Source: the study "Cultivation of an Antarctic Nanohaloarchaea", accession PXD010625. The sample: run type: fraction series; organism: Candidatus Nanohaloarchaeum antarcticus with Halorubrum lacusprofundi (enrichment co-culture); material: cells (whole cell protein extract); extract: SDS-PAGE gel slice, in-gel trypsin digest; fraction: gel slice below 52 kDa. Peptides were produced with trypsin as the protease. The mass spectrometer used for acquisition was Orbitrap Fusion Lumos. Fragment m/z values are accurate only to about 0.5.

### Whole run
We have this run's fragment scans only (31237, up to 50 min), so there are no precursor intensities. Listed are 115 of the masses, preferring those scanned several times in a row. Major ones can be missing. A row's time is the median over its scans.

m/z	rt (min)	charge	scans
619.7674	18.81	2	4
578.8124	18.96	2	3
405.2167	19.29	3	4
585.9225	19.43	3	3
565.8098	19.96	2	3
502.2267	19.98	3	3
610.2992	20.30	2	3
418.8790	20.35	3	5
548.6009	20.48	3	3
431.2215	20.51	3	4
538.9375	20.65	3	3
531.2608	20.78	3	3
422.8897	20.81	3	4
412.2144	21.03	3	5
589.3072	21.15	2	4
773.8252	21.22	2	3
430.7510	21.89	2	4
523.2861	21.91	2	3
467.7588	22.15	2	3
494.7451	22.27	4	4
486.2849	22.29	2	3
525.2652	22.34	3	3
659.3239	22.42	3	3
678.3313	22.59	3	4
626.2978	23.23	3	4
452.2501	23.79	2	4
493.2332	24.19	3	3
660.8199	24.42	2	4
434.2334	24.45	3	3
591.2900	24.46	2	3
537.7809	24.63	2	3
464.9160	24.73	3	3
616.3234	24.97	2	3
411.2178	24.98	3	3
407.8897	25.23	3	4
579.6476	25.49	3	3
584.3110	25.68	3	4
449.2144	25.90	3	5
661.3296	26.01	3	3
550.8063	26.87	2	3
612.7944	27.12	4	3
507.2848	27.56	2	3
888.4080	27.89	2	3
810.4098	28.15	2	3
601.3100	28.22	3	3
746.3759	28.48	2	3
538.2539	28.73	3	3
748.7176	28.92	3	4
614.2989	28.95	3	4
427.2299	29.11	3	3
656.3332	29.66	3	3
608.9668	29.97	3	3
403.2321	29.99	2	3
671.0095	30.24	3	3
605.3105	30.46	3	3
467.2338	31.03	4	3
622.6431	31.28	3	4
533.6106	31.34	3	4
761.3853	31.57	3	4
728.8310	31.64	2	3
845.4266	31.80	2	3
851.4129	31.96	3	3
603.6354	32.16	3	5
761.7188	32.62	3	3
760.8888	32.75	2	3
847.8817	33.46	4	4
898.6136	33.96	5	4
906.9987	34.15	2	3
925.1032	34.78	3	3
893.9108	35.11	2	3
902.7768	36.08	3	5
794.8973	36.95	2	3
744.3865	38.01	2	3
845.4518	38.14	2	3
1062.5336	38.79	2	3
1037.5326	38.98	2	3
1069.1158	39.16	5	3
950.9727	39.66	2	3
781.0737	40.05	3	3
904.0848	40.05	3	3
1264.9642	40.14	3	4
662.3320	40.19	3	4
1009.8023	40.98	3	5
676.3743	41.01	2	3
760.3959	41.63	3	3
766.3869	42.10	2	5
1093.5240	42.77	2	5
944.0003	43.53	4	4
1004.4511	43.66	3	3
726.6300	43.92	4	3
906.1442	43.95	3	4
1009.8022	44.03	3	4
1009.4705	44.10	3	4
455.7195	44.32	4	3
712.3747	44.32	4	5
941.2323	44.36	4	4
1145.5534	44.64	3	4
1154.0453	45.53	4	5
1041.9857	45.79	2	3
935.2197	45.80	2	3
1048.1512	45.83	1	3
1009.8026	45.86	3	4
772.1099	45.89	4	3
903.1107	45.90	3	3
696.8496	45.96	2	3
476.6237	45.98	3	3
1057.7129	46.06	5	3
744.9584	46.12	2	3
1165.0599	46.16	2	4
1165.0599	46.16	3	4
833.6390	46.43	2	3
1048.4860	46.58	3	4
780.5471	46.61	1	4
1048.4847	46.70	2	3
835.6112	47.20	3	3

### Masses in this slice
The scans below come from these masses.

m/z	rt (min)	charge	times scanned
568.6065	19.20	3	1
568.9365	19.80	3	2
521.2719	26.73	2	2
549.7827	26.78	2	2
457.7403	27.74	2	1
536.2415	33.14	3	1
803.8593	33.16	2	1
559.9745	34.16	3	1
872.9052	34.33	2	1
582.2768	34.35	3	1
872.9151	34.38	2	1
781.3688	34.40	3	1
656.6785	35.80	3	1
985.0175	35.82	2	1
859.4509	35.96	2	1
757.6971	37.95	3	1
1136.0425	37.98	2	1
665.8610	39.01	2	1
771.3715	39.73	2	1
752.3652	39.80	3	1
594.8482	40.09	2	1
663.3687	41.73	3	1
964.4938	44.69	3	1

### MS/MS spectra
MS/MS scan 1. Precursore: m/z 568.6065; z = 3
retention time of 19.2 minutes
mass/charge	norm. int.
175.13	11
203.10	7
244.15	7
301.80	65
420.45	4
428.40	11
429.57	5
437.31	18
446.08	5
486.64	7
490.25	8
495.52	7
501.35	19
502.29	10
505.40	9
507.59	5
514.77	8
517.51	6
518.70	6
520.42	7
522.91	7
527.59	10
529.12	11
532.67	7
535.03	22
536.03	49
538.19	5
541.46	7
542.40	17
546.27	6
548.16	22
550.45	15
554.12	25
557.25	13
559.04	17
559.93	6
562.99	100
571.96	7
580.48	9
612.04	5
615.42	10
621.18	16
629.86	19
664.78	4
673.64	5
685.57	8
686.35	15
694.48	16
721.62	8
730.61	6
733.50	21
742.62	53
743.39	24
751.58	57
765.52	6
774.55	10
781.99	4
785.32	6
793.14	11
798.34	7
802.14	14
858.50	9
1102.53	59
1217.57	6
Candidate: TTNEVNGDRDDRGVR, very high, 99%
Peaks accounted for:
mz,ion
175.13,y_1
203.10,b_2
244.15,y_4++
301.80,y_5++
420.45,y_11+++
437.31,y_7++
446.08,b_4
501.35,y_13+++
535.03,y_14+++
562.99,prec-H2O+++
580.48,y_10++
629.86,y_11++
685.57,y_12-H2O++
694.48,y_12++
742.62,y_13-H2O++
751.58,y_13++
765.52,b_14++
802.14,y_14++
1102.53,b_10
1217.57,b_11

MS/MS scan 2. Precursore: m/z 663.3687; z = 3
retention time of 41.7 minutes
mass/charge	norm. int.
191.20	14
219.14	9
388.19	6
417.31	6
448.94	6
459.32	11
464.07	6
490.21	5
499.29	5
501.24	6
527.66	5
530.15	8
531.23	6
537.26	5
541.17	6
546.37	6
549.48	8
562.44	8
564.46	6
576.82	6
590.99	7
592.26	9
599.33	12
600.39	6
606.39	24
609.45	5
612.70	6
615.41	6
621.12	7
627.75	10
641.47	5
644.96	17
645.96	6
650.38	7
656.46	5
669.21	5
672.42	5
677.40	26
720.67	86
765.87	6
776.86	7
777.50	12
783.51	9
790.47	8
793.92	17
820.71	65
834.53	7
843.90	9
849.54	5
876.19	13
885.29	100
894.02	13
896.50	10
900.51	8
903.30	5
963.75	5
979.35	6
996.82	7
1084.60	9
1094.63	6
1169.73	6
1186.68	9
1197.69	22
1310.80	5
Candidate: AFESLPRPWLIAFAAAAR with an M+1 precursor, very high, 99%
Peaks accounted for:
mz,ion
191.20,a_2
219.14,b_2
388.19,y_4
459.32,y_5
599.33,b_10++
606.39,y_6
677.40,y_7
720.67,y_13++
783.51,b_7-H2O
790.47,y_8
820.71,y_15++
876.19,y_16-H2O++
885.29,y_16++
1084.60,b_9
1186.68,y_11
1197.69,b_10
1310.80,b_11

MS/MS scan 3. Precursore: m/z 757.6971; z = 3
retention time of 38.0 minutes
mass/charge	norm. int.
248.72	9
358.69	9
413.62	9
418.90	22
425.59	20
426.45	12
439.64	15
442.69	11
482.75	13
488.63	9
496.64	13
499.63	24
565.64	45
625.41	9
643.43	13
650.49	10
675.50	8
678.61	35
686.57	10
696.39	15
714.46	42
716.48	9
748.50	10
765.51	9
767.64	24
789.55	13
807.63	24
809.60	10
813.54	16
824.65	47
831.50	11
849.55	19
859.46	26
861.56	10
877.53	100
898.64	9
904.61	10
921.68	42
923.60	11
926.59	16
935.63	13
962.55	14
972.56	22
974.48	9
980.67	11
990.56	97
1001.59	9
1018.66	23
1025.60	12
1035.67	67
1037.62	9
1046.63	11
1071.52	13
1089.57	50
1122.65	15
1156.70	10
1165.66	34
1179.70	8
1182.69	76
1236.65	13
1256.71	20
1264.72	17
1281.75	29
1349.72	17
Candidate: ENHDM[Oxidation]AYIVFNNEIFGLTK, very high, 99%
Peaks accounted for:
mz,ion
248.72,b_4++
439.64,b_7++
565.64,y_5
625.41,b_5-H2O
643.43,b_5
678.61,y_6
696.39,b_6-H2O
714.46,b_6
807.63,y_7
859.46,b_7-H2O
877.53,b_7
904.61,y_8-NH3
921.68,y_8
962.55,a_8
972.56,b_8-H2O
990.56,b_8
1035.67,y_9
1071.52,y_18++ or b_9-H2O
1089.57,b_9
1182.69,y_10
1236.65,b_10
1281.75,y_11

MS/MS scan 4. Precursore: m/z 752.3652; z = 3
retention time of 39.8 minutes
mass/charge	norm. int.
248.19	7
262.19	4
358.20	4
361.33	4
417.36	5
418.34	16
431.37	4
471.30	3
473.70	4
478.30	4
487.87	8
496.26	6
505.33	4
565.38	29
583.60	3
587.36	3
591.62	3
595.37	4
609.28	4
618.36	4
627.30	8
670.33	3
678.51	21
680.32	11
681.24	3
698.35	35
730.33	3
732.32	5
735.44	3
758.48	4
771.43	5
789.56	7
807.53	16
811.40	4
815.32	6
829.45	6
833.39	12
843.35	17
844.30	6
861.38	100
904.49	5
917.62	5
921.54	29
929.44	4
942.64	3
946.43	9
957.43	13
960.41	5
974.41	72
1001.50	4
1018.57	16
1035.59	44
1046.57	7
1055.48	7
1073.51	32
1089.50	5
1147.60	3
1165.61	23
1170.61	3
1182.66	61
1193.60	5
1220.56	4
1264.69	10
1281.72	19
Compared with scan 3, this peptide measures about 16.00 Da lighter. The peaks in common include scan 3's y_5, y_6, y_7, y_8, y_9, y_10 and y_11. Moved by the same mass, divided by the ion's charge: scan 3's b_5 to 627.30, b_7 to 861.38, b_7++ to 431.37, b_8 to 974.41, b_9 to 1073.51.
Candidate: ENHDMAYIVFNNEIFGLTK, very high, 99%
Peaks accounted for:
mz,ion
248.19,y_2
361.33,y_3
418.34,y_4
431.37,b_7++
478.30,b_4-H2O
487.87,b_8++
496.26,b_4
565.38,y_5
609.28,b_5-H2O
627.30,b_5
670.33,a_6
678.51,y_6
680.32,b_6-H2O
698.35,b_6 or y_12++
807.53,y_7
833.39,a_7
843.35,b_7-H2O
861.38,b_7
904.49,y_8-NH3
921.54,y_8
946.43,a_8
957.43,b_8-NH3
974.41,b_8
1018.57,y_9-NH3
1035.59,y_9
1073.51,b_9
1165.61,y_10-NH3
1182.66,y_10
1220.56,b_10
1264.69,y_11-NH3
1281.72,y_11

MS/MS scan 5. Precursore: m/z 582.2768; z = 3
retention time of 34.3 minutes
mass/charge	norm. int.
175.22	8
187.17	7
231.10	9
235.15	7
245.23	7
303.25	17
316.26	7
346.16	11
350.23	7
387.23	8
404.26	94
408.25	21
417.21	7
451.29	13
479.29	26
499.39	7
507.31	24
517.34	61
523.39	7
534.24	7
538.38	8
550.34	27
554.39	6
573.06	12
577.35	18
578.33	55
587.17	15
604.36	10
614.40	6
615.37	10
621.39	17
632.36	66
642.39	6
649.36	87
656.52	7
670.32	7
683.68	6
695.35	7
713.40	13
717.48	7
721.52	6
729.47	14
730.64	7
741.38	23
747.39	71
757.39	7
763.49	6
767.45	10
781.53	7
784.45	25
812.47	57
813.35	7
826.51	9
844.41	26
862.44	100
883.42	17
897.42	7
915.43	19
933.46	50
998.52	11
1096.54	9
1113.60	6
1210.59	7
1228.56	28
Candidate: APFYVAYADDDLTQR, very high, 99%
Peaks accounted for:
mz,ion
175.22,y_1
303.25,y_2
316.26,b_3
387.23,y_3-NH3
404.26,y_3
451.29,a_4
479.29,b_4
499.39,y_4-H2O
517.34,y_4
550.34,a_5
578.33,b_5
614.40,y_5-H2O
621.39,a_6
632.36,y_5
649.36,b_6
729.47,y_6-H2O
730.64,y_6-H2O iso1
747.39,y_6
812.47,b_7
813.35,b_7 iso1
844.41,y_7-H2O
862.44,y_7
883.42,b_8
915.43,y_8-H2O
933.46,y_8
998.52,b_9
1096.54,y_9
1113.60,b_10
1210.59,b_11-H2O
1228.56,b_11

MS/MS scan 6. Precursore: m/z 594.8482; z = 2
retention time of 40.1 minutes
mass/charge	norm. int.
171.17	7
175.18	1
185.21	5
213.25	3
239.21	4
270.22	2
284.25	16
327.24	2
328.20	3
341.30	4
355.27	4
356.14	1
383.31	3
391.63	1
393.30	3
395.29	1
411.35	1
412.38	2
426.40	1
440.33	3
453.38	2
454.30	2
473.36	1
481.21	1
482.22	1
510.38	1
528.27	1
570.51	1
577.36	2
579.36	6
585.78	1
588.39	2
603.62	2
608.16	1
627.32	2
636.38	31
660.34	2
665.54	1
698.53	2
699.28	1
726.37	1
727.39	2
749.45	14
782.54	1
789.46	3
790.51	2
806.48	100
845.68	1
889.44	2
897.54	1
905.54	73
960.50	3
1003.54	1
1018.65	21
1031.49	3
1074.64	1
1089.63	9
Candidate: VAIVGLGWFAR, very high, 99%
Peaks accounted for:
mz,ion
171.17,b_2
284.25,b_3
355.27,a_4
383.31,b_4
393.30,y_3
412.38,a_5
440.33,b_5
579.36,y_4
636.38,y_5
749.45,y_6
789.46,y_7-NH3
790.51,y_7-NH3 iso1
806.48,y_7
905.54,y_8
1018.65,y_9
1089.63,y_10

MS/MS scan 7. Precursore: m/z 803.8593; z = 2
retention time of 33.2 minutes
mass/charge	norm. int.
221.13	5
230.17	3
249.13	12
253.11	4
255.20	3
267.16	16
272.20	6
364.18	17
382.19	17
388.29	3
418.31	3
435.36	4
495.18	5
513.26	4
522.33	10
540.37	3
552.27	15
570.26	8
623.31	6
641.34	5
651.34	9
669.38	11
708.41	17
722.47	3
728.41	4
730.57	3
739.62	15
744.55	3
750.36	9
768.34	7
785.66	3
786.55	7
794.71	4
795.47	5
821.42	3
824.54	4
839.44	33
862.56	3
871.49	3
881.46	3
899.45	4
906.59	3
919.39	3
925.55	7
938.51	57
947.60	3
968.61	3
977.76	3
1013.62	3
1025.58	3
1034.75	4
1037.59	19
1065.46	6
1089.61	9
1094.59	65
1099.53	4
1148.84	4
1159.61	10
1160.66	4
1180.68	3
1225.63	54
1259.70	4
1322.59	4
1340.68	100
Candidate: EHDMGVVMWSYPR, very high, 99%
Peaks accounted for:
mz,ion
249.13,b_2-H2O
255.20,y_2-NH3
267.16,b_2
272.20,y_2
364.18,b_3-H2O
382.19,b_3
418.31,y_3-NH3
435.36,y_3
495.18,b_4-H2O
513.26,b_4
522.33,y_4
552.27,b_5-H2O
570.26,b_5
641.34,a_6
651.34,b_6-H2O
669.38,b_6
708.41,y_5
739.62,y_12++
750.36,b_7-H2O
768.34,b_7
821.42,y_6-H2O
839.44,y_6
871.49,a_8
881.46,b_8-H2O
899.45,b_8
938.51,y_7
1037.59,y_8
1094.59,y_9
1225.63,y_10
1322.59,y_11-H2O
1340.68,y_11

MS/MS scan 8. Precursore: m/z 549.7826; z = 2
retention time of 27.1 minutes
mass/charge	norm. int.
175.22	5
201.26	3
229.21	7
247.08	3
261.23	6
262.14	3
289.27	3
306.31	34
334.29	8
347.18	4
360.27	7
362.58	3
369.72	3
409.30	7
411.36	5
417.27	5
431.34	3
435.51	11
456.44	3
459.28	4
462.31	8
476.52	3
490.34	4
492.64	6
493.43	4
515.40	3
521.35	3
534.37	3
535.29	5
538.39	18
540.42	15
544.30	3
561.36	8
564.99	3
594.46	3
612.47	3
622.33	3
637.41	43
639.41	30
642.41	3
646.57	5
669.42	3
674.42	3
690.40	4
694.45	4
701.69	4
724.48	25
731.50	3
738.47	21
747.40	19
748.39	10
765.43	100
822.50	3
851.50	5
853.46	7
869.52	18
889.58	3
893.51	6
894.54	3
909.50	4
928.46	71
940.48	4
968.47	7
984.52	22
Candidate: [Carbamidomethyl]-LYQVEYAR, very low, 35%; [Carbamidomethyl]-IYQVEYAR, very low, 35%
The sequence fits with Ile and with Leu.
Peaks accounted for (first sequence):
mz,ion
175.22,y_1
229.21,y_2-NH3
306.31,a_2
334.29,b_2
409.30,y_3
462.31,b_3
521.35,y_4-NH3
538.39,y_4
544.30,b_4-NH3
561.36,b_4
637.41,y_5
690.40,b_5
747.40,y_6-H2O
765.43,y_6
853.46,b_6
928.46,y_7

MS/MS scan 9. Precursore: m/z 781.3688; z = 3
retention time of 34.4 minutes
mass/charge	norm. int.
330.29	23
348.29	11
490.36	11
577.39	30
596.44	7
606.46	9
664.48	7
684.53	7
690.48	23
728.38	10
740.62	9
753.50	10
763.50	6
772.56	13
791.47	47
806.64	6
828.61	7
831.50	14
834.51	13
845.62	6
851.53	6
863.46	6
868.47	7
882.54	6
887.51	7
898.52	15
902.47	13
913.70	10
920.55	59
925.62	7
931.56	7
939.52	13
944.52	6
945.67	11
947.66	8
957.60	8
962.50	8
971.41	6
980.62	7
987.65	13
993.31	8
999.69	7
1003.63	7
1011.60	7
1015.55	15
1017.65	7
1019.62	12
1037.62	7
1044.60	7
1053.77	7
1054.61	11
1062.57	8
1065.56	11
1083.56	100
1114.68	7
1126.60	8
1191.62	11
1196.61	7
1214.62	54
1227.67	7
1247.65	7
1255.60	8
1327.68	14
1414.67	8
Candidate: unknown

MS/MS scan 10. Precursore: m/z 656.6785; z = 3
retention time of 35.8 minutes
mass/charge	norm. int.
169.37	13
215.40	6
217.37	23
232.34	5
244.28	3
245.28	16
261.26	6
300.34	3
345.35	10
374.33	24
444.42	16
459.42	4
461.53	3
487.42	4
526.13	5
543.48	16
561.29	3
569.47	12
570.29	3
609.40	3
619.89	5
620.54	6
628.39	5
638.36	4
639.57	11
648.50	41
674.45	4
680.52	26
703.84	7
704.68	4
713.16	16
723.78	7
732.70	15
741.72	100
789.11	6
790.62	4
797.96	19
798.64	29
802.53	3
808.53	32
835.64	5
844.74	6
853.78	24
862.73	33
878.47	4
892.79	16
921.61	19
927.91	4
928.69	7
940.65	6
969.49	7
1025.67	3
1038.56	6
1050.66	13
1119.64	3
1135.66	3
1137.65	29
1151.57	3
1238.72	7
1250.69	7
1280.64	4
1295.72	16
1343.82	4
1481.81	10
Candidate: LMEIGEGTSEIQHVVLGR, very high, 99%
Peaks accounted for:
mz,ion
232.34,y_2
245.28,b_2
345.35,y_3
374.33,b_3
444.42,y_4
461.53,y_8++
487.42,b_4
526.13,y_9++
543.48,y_5
569.47,y_10++
619.89,y_11++
639.57,y_12-H2O++
648.50,y_12++
680.52,y_6
713.16,y_13++
732.70,y_14-H2O++
741.72,y_14++
789.11,y_15-H2O++
790.62,y_7-H2O
797.96,y_15++
808.53,y_7
853.78,y_16-H2O++
862.73,y_16++
921.61,y_8
1050.66,y_9
1137.65,y_10
1238.72,y_11
1295.72,y_12
1481.81,y_14

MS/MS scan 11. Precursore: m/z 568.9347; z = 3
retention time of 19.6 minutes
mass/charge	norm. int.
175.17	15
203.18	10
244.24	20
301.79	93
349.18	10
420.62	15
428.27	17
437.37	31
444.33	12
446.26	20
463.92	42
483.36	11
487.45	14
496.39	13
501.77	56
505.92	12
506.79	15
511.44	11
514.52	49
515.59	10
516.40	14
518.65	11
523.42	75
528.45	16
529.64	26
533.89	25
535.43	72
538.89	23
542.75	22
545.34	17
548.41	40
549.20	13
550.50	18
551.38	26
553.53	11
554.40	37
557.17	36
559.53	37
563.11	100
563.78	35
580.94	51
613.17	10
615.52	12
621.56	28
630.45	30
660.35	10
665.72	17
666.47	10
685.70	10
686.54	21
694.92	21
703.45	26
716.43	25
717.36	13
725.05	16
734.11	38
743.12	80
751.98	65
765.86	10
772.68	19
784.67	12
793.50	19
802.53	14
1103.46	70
Relative to scan 1, this peptide measures about 0.98 Da heavier. Shared peaks include scan 1's y_5++, y_7++, y_10++, y_12++, y_13++, y_13+++, y_14++ and y_14+++.
Candidate: TTNEVN[Deamidated]GDRDDRGVR, very high, 98%
Peaks accounted for:
mz,ion
175.17,y_1
203.18,b_2
244.24,y_4++
301.79,y_5++
428.27,b_4-H2O or y_7-H2O++
437.37,y_7++
446.26,b_4
463.92,y_12+++
487.45,y_4
501.77,y_13+++
523.42,y_9++
535.43,y_14+++
545.34,b_5
563.11,prec-H2O+++
580.94,y_10++
630.45,y_11++
660.35,b_6
694.92,y_12++
716.43,b_13++
751.98,y_13++
765.86,b_14++
802.53,y_14++
1103.46,b_10

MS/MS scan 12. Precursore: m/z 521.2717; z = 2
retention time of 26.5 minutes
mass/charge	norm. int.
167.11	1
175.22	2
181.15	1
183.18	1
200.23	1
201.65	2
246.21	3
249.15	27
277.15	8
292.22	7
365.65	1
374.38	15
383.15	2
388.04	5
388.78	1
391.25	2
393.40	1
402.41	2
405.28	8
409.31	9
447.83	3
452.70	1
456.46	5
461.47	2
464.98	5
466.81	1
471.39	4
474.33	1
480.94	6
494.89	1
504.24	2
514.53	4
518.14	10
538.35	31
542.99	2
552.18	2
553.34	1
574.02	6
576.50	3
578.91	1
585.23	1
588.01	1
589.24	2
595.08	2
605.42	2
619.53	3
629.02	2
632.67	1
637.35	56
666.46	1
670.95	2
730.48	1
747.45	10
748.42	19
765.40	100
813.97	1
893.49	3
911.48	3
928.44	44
Candidate: LYQVEYAR, low, 50%; IYQVEYAR, low, 50%
The sequence fits with Ile and with Leu.
Peaks accounted for (first sequence):
mz,ion
175.22,y_1
246.21,y_2
249.15,a_2
277.15,b_2
374.38,y_6-H2O++
405.28,b_3
409.31,y_3
464.98,y_7++
538.35,y_4
637.35,y_5
747.45,y_6-H2O
748.42,y_6-NH3
765.40,y_6
911.48,y_7-NH3
928.44,y_7

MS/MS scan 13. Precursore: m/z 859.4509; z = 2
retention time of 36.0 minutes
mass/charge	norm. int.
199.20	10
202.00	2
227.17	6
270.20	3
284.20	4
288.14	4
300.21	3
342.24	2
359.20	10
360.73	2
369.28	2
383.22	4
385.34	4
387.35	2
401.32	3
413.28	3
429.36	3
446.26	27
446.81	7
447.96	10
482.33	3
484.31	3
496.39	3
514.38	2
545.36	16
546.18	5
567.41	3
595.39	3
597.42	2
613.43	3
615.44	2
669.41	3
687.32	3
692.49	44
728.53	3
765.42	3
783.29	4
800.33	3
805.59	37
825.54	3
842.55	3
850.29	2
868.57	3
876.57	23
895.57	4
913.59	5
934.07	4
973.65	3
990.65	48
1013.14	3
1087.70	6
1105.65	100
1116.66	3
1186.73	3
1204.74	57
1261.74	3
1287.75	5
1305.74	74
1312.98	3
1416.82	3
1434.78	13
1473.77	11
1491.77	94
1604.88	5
Candidate: LLGETVDNALFVSPSR, high, 90%
Peaks accounted for:
mz,ion
199.20,a_2
227.17,b_2
284.20,b_3
342.24,y_3-NH3
359.20,y_3
385.34,a_4
413.28,b_4
429.36,y_4-NH3
446.26,y_4
496.39,b_5-H2O
514.38,b_5
545.36,y_5
546.18,y_5 iso1
595.39,b_6-H2O
613.43,b_6
692.49,y_6
728.53,b_7
805.59,y_7
825.54,b_8-NH3
842.55,b_8
876.57,y_8
895.57,b_9-H2O
913.59,b_9
973.65,y_9-NH3
990.65,y_9
1087.70,y_10-H2O
1105.65,y_10
1186.73,y_11-H2O
1204.74,y_11
1287.75,y_12-H2O
1305.74,y_12
1416.82,y_13-H2O
1434.78,y_13
1473.77,y_14-H2O
1491.77,y_14
1604.88,y_15

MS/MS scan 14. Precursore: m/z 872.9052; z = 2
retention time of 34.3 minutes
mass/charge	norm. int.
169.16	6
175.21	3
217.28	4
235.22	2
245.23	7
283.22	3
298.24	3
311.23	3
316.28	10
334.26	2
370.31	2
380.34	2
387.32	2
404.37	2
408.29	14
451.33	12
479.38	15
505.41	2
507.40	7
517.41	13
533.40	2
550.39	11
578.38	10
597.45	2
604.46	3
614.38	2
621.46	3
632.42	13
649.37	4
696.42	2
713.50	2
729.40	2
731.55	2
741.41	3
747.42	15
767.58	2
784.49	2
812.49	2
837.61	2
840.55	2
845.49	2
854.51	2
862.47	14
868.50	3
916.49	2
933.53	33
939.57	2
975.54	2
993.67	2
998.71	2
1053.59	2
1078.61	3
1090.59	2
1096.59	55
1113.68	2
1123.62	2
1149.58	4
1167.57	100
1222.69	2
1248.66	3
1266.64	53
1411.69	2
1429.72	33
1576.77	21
Same neutral mass as scan 5, at another charge and at about the same time. Shared peaks include that scan's y_1, y_3, y_4, y_5, y_6, y_7, y_8 and y_9.
Candidate: APFYVAYADDDLTQR, high, 90%
Peaks accounted for:
mz,ion
169.16,b_2
175.21,y_1
298.24,b_3-H2O
316.28,b_3
387.32,y_3-NH3
404.37,y_3
451.33,a_4
479.38,b_4
517.41,y_4
550.39,a_5
578.38,b_5
621.46,a_6
632.42,y_5
649.37,b_6
729.40,y_6-H2O
747.42,y_6
784.49,a_7
812.49,b_7
837.61,y_14++
845.49,y_7-NH3
862.47,y_7
933.53,y_8
1078.61,y_9-H2O
1096.59,y_9
1113.68,b_10
1149.58,y_10-H2O
1167.57,y_10
1248.66,y_11-H2O
1266.64,y_11
1411.69,y_12-H2O
1429.72,y_12
1576.77,y_13

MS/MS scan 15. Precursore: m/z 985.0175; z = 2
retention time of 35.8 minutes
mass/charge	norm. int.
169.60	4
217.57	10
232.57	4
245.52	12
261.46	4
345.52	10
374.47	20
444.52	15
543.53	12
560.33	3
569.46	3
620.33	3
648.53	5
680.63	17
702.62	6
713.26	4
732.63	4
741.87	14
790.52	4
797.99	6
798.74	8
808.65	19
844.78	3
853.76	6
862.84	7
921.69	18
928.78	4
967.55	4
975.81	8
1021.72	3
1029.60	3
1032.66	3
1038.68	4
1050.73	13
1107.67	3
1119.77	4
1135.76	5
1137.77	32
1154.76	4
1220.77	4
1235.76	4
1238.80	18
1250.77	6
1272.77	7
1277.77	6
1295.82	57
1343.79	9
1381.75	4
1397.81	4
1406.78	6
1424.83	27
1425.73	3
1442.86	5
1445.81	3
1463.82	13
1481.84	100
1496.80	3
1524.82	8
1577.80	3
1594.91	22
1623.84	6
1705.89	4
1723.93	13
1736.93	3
Candidate: LMEIGEGTSEIQHVVLGR with an M+1 precursor, very high, 99%
Peaks accounted for:
mz,ion
345.52,y_3
374.47,b_3
444.52,y_4
543.53,y_5
569.46,y_10++
648.53,y_12++
680.63,y_6
732.63,y_14-H2O++
741.87,y_14++
790.52,y_7-H2O
797.99,y_15++
808.65,y_7
921.69,y_8
975.81,prec-H2O++
1029.60,b_10-H2O
1032.66,y_9-H2O
1050.73,y_9
1119.77,y_10-H2O
1137.77,y_10
1220.77,y_11-H2O
1238.80,y_11
1277.77,y_12-H2O
1295.82,y_12
1397.81,a_13
1406.78,y_13-H2O
1424.83,y_13
1463.82,y_14-H2O
1481.84,y_14
1496.80,a_14
1524.82,b_14
1594.91,y_15
1623.84,b_15
1723.93,y_16
1736.93,b_16

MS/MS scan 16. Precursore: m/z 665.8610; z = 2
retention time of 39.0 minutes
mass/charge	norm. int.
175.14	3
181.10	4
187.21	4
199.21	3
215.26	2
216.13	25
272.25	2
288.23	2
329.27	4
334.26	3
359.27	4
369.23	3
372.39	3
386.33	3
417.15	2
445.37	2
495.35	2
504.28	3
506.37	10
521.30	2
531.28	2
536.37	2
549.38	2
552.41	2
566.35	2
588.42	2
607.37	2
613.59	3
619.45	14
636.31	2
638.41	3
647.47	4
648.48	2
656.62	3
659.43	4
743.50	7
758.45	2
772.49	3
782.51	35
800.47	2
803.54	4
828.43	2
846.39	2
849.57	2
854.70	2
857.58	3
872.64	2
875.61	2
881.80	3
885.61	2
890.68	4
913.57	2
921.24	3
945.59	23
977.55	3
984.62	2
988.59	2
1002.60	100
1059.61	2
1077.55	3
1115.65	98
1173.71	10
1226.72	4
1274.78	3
Candidate: SQLGYYLFAIR, very high, 99%
Peaks accounted for:
mz,ion
175.14,y_1
199.21,b_2-NH3
216.13,b_2
288.23,y_2
329.27,b_3
359.27,y_3
369.23,b_4-NH3
386.33,b_4
506.37,y_4
521.30,a_5
531.28,b_5-H2O
549.38,b_5
619.45,y_5
782.51,y_6
945.59,y_7
1002.60,y_8
1115.65,y_9
1226.72,y_10-NH3

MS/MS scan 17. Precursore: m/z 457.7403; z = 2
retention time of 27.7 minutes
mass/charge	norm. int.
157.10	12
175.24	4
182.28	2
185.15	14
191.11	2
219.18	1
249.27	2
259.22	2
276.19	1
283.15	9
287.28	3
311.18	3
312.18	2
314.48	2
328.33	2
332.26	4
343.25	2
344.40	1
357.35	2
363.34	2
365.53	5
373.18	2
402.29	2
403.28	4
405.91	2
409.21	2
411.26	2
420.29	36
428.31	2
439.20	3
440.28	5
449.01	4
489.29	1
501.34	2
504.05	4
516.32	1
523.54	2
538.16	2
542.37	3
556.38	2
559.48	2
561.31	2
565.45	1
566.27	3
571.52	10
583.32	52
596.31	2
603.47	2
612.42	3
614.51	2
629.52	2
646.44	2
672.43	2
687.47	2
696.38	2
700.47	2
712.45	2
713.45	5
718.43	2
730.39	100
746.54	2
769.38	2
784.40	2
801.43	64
Candidate: IAFYGSTR, very high, 99%
Peaks accounted for:
mz,ion
157.10,a_2 or y_1-H2O
175.24,y_1
185.15,b_2
283.15,y_5-H2O++
332.26,b_3
363.34,y_3
403.28,y_4-NH3
420.29,y_4
566.27,y_5-NH3
583.32,y_5
713.45,y_6-NH3
730.39,y_6
801.43,y_7

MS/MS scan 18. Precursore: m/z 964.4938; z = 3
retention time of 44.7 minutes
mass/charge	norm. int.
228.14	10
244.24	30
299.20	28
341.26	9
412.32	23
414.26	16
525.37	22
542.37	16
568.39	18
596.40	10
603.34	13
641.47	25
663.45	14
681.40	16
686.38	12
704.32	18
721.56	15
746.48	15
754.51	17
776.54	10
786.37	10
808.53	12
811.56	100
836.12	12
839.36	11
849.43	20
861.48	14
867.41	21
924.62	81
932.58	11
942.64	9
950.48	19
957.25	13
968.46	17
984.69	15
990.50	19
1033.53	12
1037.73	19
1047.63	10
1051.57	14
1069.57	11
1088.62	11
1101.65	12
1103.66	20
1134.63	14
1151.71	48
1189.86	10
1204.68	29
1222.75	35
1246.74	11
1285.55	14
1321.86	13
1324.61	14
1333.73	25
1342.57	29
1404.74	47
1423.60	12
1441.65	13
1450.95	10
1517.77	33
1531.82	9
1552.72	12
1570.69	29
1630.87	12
Candidate: WTADETYTTTDGVEVANLIGIVQGLPK, very high, 99%
Peaks accounted for:
mz,ion
244.24,y_2
414.26,y_4
525.37,y_5-NH3
542.37,y_5
603.34,b_5
641.47,y_6
686.38,b_6-H2O
704.32,b_6
721.56,b_13++
754.51,y_7
811.56,y_8
839.36,a_7
849.43,b_7-H2O
861.48,y_17++
867.41,b_7
924.62,y_9
950.48,b_8-H2O
968.46,b_8
984.69,b_18++
1037.73,y_10
1051.57,b_9-H2O
1069.57,b_9 or b_20++
1151.71,y_11
1204.68,y_12-H2O
1222.75,y_12
1285.55,b_11
1321.86,y_13
1324.61,b_12-H2O or b_25++
1342.57,b_12
1423.60,b_13-H2O
1441.65,b_13
1450.95,y_14
1552.72,b_14-H2O
1570.69,b_14

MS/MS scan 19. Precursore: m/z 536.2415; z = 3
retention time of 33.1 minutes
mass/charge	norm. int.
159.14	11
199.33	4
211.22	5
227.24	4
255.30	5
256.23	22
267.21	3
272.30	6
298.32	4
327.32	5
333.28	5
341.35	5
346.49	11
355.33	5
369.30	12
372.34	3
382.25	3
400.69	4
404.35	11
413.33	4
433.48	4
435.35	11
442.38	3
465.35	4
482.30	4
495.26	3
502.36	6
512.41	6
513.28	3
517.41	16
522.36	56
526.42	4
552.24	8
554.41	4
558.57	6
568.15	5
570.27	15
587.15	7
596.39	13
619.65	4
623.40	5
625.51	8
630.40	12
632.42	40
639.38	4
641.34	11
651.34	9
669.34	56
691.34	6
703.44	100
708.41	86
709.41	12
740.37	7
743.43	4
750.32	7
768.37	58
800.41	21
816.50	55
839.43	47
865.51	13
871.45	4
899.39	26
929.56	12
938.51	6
Same neutral mass as scan 7, at another charge and at about the same time. The peaks in common include that scan's b_7, b_8, y_2, y_3, y_4, y_5, y_6 and y_7.
Candidate: EHDMGVVMWSYPR, very high, 99%
Peaks accounted for:
mz,ion
159.14,imm W
267.21,b_2
272.30,y_2
382.25,b_3
435.35,y_3
495.26,b_4-H2O
522.36,y_4
552.24,b_5-H2O
570.27,b_5
641.34,a_6
651.34,b_6-H2O
669.34,b_6
691.34,y_5-NH3
708.41,y_5
709.41,y_5 iso1
768.37,b_7
839.43,y_6
899.39,b_8
938.51,y_7

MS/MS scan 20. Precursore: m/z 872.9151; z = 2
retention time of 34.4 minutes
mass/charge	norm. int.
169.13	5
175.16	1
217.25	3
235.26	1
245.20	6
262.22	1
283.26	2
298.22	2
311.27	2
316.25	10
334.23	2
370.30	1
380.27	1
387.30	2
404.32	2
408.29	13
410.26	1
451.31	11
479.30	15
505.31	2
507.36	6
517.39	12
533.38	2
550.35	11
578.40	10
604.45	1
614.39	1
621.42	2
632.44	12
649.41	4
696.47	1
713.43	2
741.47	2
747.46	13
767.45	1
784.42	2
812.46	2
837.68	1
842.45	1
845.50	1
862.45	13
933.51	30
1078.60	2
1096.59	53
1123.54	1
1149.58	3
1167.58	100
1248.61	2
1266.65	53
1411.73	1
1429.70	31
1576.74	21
Same neutral mass as scan 5, in a different charge state and at about the same time. Recurring here: scan 5's y_1, y_3, y_4, y_5, y_6, y_7, y_8 and y_9.
Candidate: APFYVAYADDDLTQR, very high, 99%
Peaks accounted for:
mz,ion
169.13,b_2
175.16,y_1
298.22,b_3-H2O
316.25,b_3
404.32,y_3
451.31,a_4
479.30,b_4
517.39,y_4
550.35,a_5
578.40,b_5
621.42,a_6
632.44,y_5
649.41,b_6
747.46,y_6
812.46,b_7
862.45,y_7
933.51,y_8
1096.59,y_9
1149.58,y_10-H2O
1167.58,y_10
1266.65,y_11
1411.73,y_12-H2O
1429.70,y_12
1576.74,y_13

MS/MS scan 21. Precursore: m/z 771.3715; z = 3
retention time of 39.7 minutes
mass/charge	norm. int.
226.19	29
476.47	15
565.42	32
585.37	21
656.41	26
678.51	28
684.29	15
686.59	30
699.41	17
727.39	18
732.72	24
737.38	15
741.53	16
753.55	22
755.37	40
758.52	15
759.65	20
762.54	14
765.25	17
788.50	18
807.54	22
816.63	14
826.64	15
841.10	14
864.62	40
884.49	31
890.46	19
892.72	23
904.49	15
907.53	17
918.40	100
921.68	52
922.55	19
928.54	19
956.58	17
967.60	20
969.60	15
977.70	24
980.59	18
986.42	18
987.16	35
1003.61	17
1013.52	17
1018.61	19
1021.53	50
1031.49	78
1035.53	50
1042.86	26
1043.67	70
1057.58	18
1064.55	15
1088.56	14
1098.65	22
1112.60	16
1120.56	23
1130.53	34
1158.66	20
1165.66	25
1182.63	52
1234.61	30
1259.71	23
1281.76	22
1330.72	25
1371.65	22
Candidate: ENH[Carbamidomethyl]DMAYIVFNNEIFGLTK, very low, 30%; ENHD[Carbamidomethyl]MAYIVFNNEIFGLTK, very low, 15%; E[Carbamidomethyl]NHDMAYIVFNNEIFGLTK, very low, 10%; [Carbamidomethyl]-ENHDMAYIVFNNEIFGLTK, very low, 10%
The fragments leave the site open.
Peaks accounted for (first sequence):
mz,ion
226.19,b_2-H2O
565.42,y_5
678.51,y_6
684.29,b_5
727.39,a_6
737.38,b_6-H2O
753.55,b_12++
755.37,b_6
807.54,y_7
904.49,y_8-NH3
918.40,b_7
921.68,y_8
922.55,y_8 iso1
967.60,b_16-H2O++
1013.52,b_8-H2O
1018.61,y_9-NH3
1031.49,b_8
1130.53,b_9
1165.66,y_10-NH3
1182.63,y_10
1281.76,y_11

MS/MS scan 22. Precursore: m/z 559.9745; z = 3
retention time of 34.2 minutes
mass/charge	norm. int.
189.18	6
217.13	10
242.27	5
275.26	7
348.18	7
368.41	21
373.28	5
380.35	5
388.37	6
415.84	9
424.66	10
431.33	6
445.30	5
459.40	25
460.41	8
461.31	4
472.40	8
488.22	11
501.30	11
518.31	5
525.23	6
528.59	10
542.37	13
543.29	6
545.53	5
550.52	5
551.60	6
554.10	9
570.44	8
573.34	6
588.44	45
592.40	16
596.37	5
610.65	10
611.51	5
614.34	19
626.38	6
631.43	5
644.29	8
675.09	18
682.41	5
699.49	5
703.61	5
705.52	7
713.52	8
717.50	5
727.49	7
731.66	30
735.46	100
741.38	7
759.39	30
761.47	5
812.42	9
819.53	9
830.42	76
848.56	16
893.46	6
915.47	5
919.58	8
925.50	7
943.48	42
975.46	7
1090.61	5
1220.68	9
Candidate: SELKDADALFEALKK, very high, 99%
Peaks accounted for:
mz,ion
189.18,a_2
217.13,b_2
275.26,y_2
368.41,y_6++
380.35,b_7++
388.37,y_3
415.84,b_8++ or y_7-H2O++
424.66,y_7++
459.40,y_4
472.40,b_9++
488.22,y_13+++
554.10,prec-H2O+++
570.44,y_5-H2O
573.34,b_5
588.44,y_5
610.65,b_11++ or y_11++
626.38,b_6-H2O
644.29,b_6
675.09,y_12++
717.50,y_6-H2O
731.66,y_13++
735.46,y_6
741.38,b_7-H2O
759.39,b_7
812.42,b_8-H2O
830.42,b_8
848.56,y_7
919.58,y_8
925.50,b_9-H2O
943.48,b_9
1090.61,b_10
1220.68,y_11

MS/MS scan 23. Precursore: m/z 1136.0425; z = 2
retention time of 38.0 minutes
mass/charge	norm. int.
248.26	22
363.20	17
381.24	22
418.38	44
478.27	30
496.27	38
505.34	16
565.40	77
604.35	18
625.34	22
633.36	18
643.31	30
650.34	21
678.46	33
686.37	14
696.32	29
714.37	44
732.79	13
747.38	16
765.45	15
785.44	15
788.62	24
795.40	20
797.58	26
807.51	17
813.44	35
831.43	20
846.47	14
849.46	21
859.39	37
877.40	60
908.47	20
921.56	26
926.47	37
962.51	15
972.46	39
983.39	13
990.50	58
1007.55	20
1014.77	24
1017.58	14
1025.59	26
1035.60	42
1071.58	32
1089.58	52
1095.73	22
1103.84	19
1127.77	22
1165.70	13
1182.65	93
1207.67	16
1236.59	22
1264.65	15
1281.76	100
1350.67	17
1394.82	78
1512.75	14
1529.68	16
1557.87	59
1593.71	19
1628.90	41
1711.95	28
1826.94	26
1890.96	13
The same neutral mass as scan 3, in a different charge state and at about the same time. The peaks in common include that scan's b_10, y_5, y_6, y_7, y_8, y_9, y_10 and y_11.
Candidate: ENHDM[Oxidation]AYIVFNNEIFGLTK, very high, 99%
Peaks accounted for:
mz,ion
248.26,y_2
363.20,b_3-H2O
381.24,b_3
418.38,y_4
478.27,b_4-H2O
496.27,b_4
565.40,y_5
625.34,b_5-H2O
643.31,b_5
678.46,y_6
686.37,a_6
696.32,b_6-H2O
714.37,b_6
797.58,b_13++
807.51,y_7
849.46,a_7
859.39,b_7-H2O
877.40,b_7
921.56,y_8
962.51,a_8
972.46,b_8-H2O
990.50,b_8
1014.77,y_17++
1017.58,y_9-H2O
1035.60,y_9
1071.58,y_18++
1089.58,b_9
1165.70,y_10-NH3
1182.65,y_10
1236.59,b_10
1264.65,y_11-NH3
1281.76,y_11
1350.67,b_11
1394.82,y_12
1557.87,y_13
1593.71,b_13
1628.90,y_14
1890.96,y_16

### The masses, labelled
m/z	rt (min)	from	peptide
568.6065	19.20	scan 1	TTNEVNGDRDDRGVR
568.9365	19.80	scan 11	TTNEVN[Deamidated]GDRDDRGVR
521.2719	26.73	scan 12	LYQVEYAR (I or L uncertain)
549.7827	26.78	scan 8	[Carbamidomethyl]-LYQVEYAR (only a guess)
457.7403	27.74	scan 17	IAFYGSTR
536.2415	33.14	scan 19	EHDMGVVMWSYPR
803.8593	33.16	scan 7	EHDMGVVMWSYPR
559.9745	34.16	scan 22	SELKDADALFEALKK
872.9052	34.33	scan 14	APFYVAYADDDLTQR
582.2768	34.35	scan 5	APFYVAYADDDLTQR
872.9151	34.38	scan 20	APFYVAYADDDLTQR
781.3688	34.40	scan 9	no label
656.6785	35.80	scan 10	LMEIGEGTSEIQHVVLGR
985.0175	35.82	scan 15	LMEIGEGTSEIQHVVLGR with an M+1 precursor
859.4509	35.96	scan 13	LLGETVDNALFVSPSR
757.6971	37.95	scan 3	ENHDM[Oxidation]AYIVFNNEIFGLTK
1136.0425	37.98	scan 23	ENHDM[Oxidation]AYIVFNNEIFGLTK
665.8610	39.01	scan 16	SQLGYYLFAIR
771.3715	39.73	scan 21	ENH[Carbamidomethyl]DMAYIVFNNEIFGLTK (only a guess)
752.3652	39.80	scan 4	ENHDMAYIVFNNEIFGLTK
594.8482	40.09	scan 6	VAIVGLGWFAR
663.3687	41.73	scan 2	AFESLPRPWLIAFAAAAR with an M+1 precursor
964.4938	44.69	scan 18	WTADETYTTTDGVEVANLIGIVQGLPK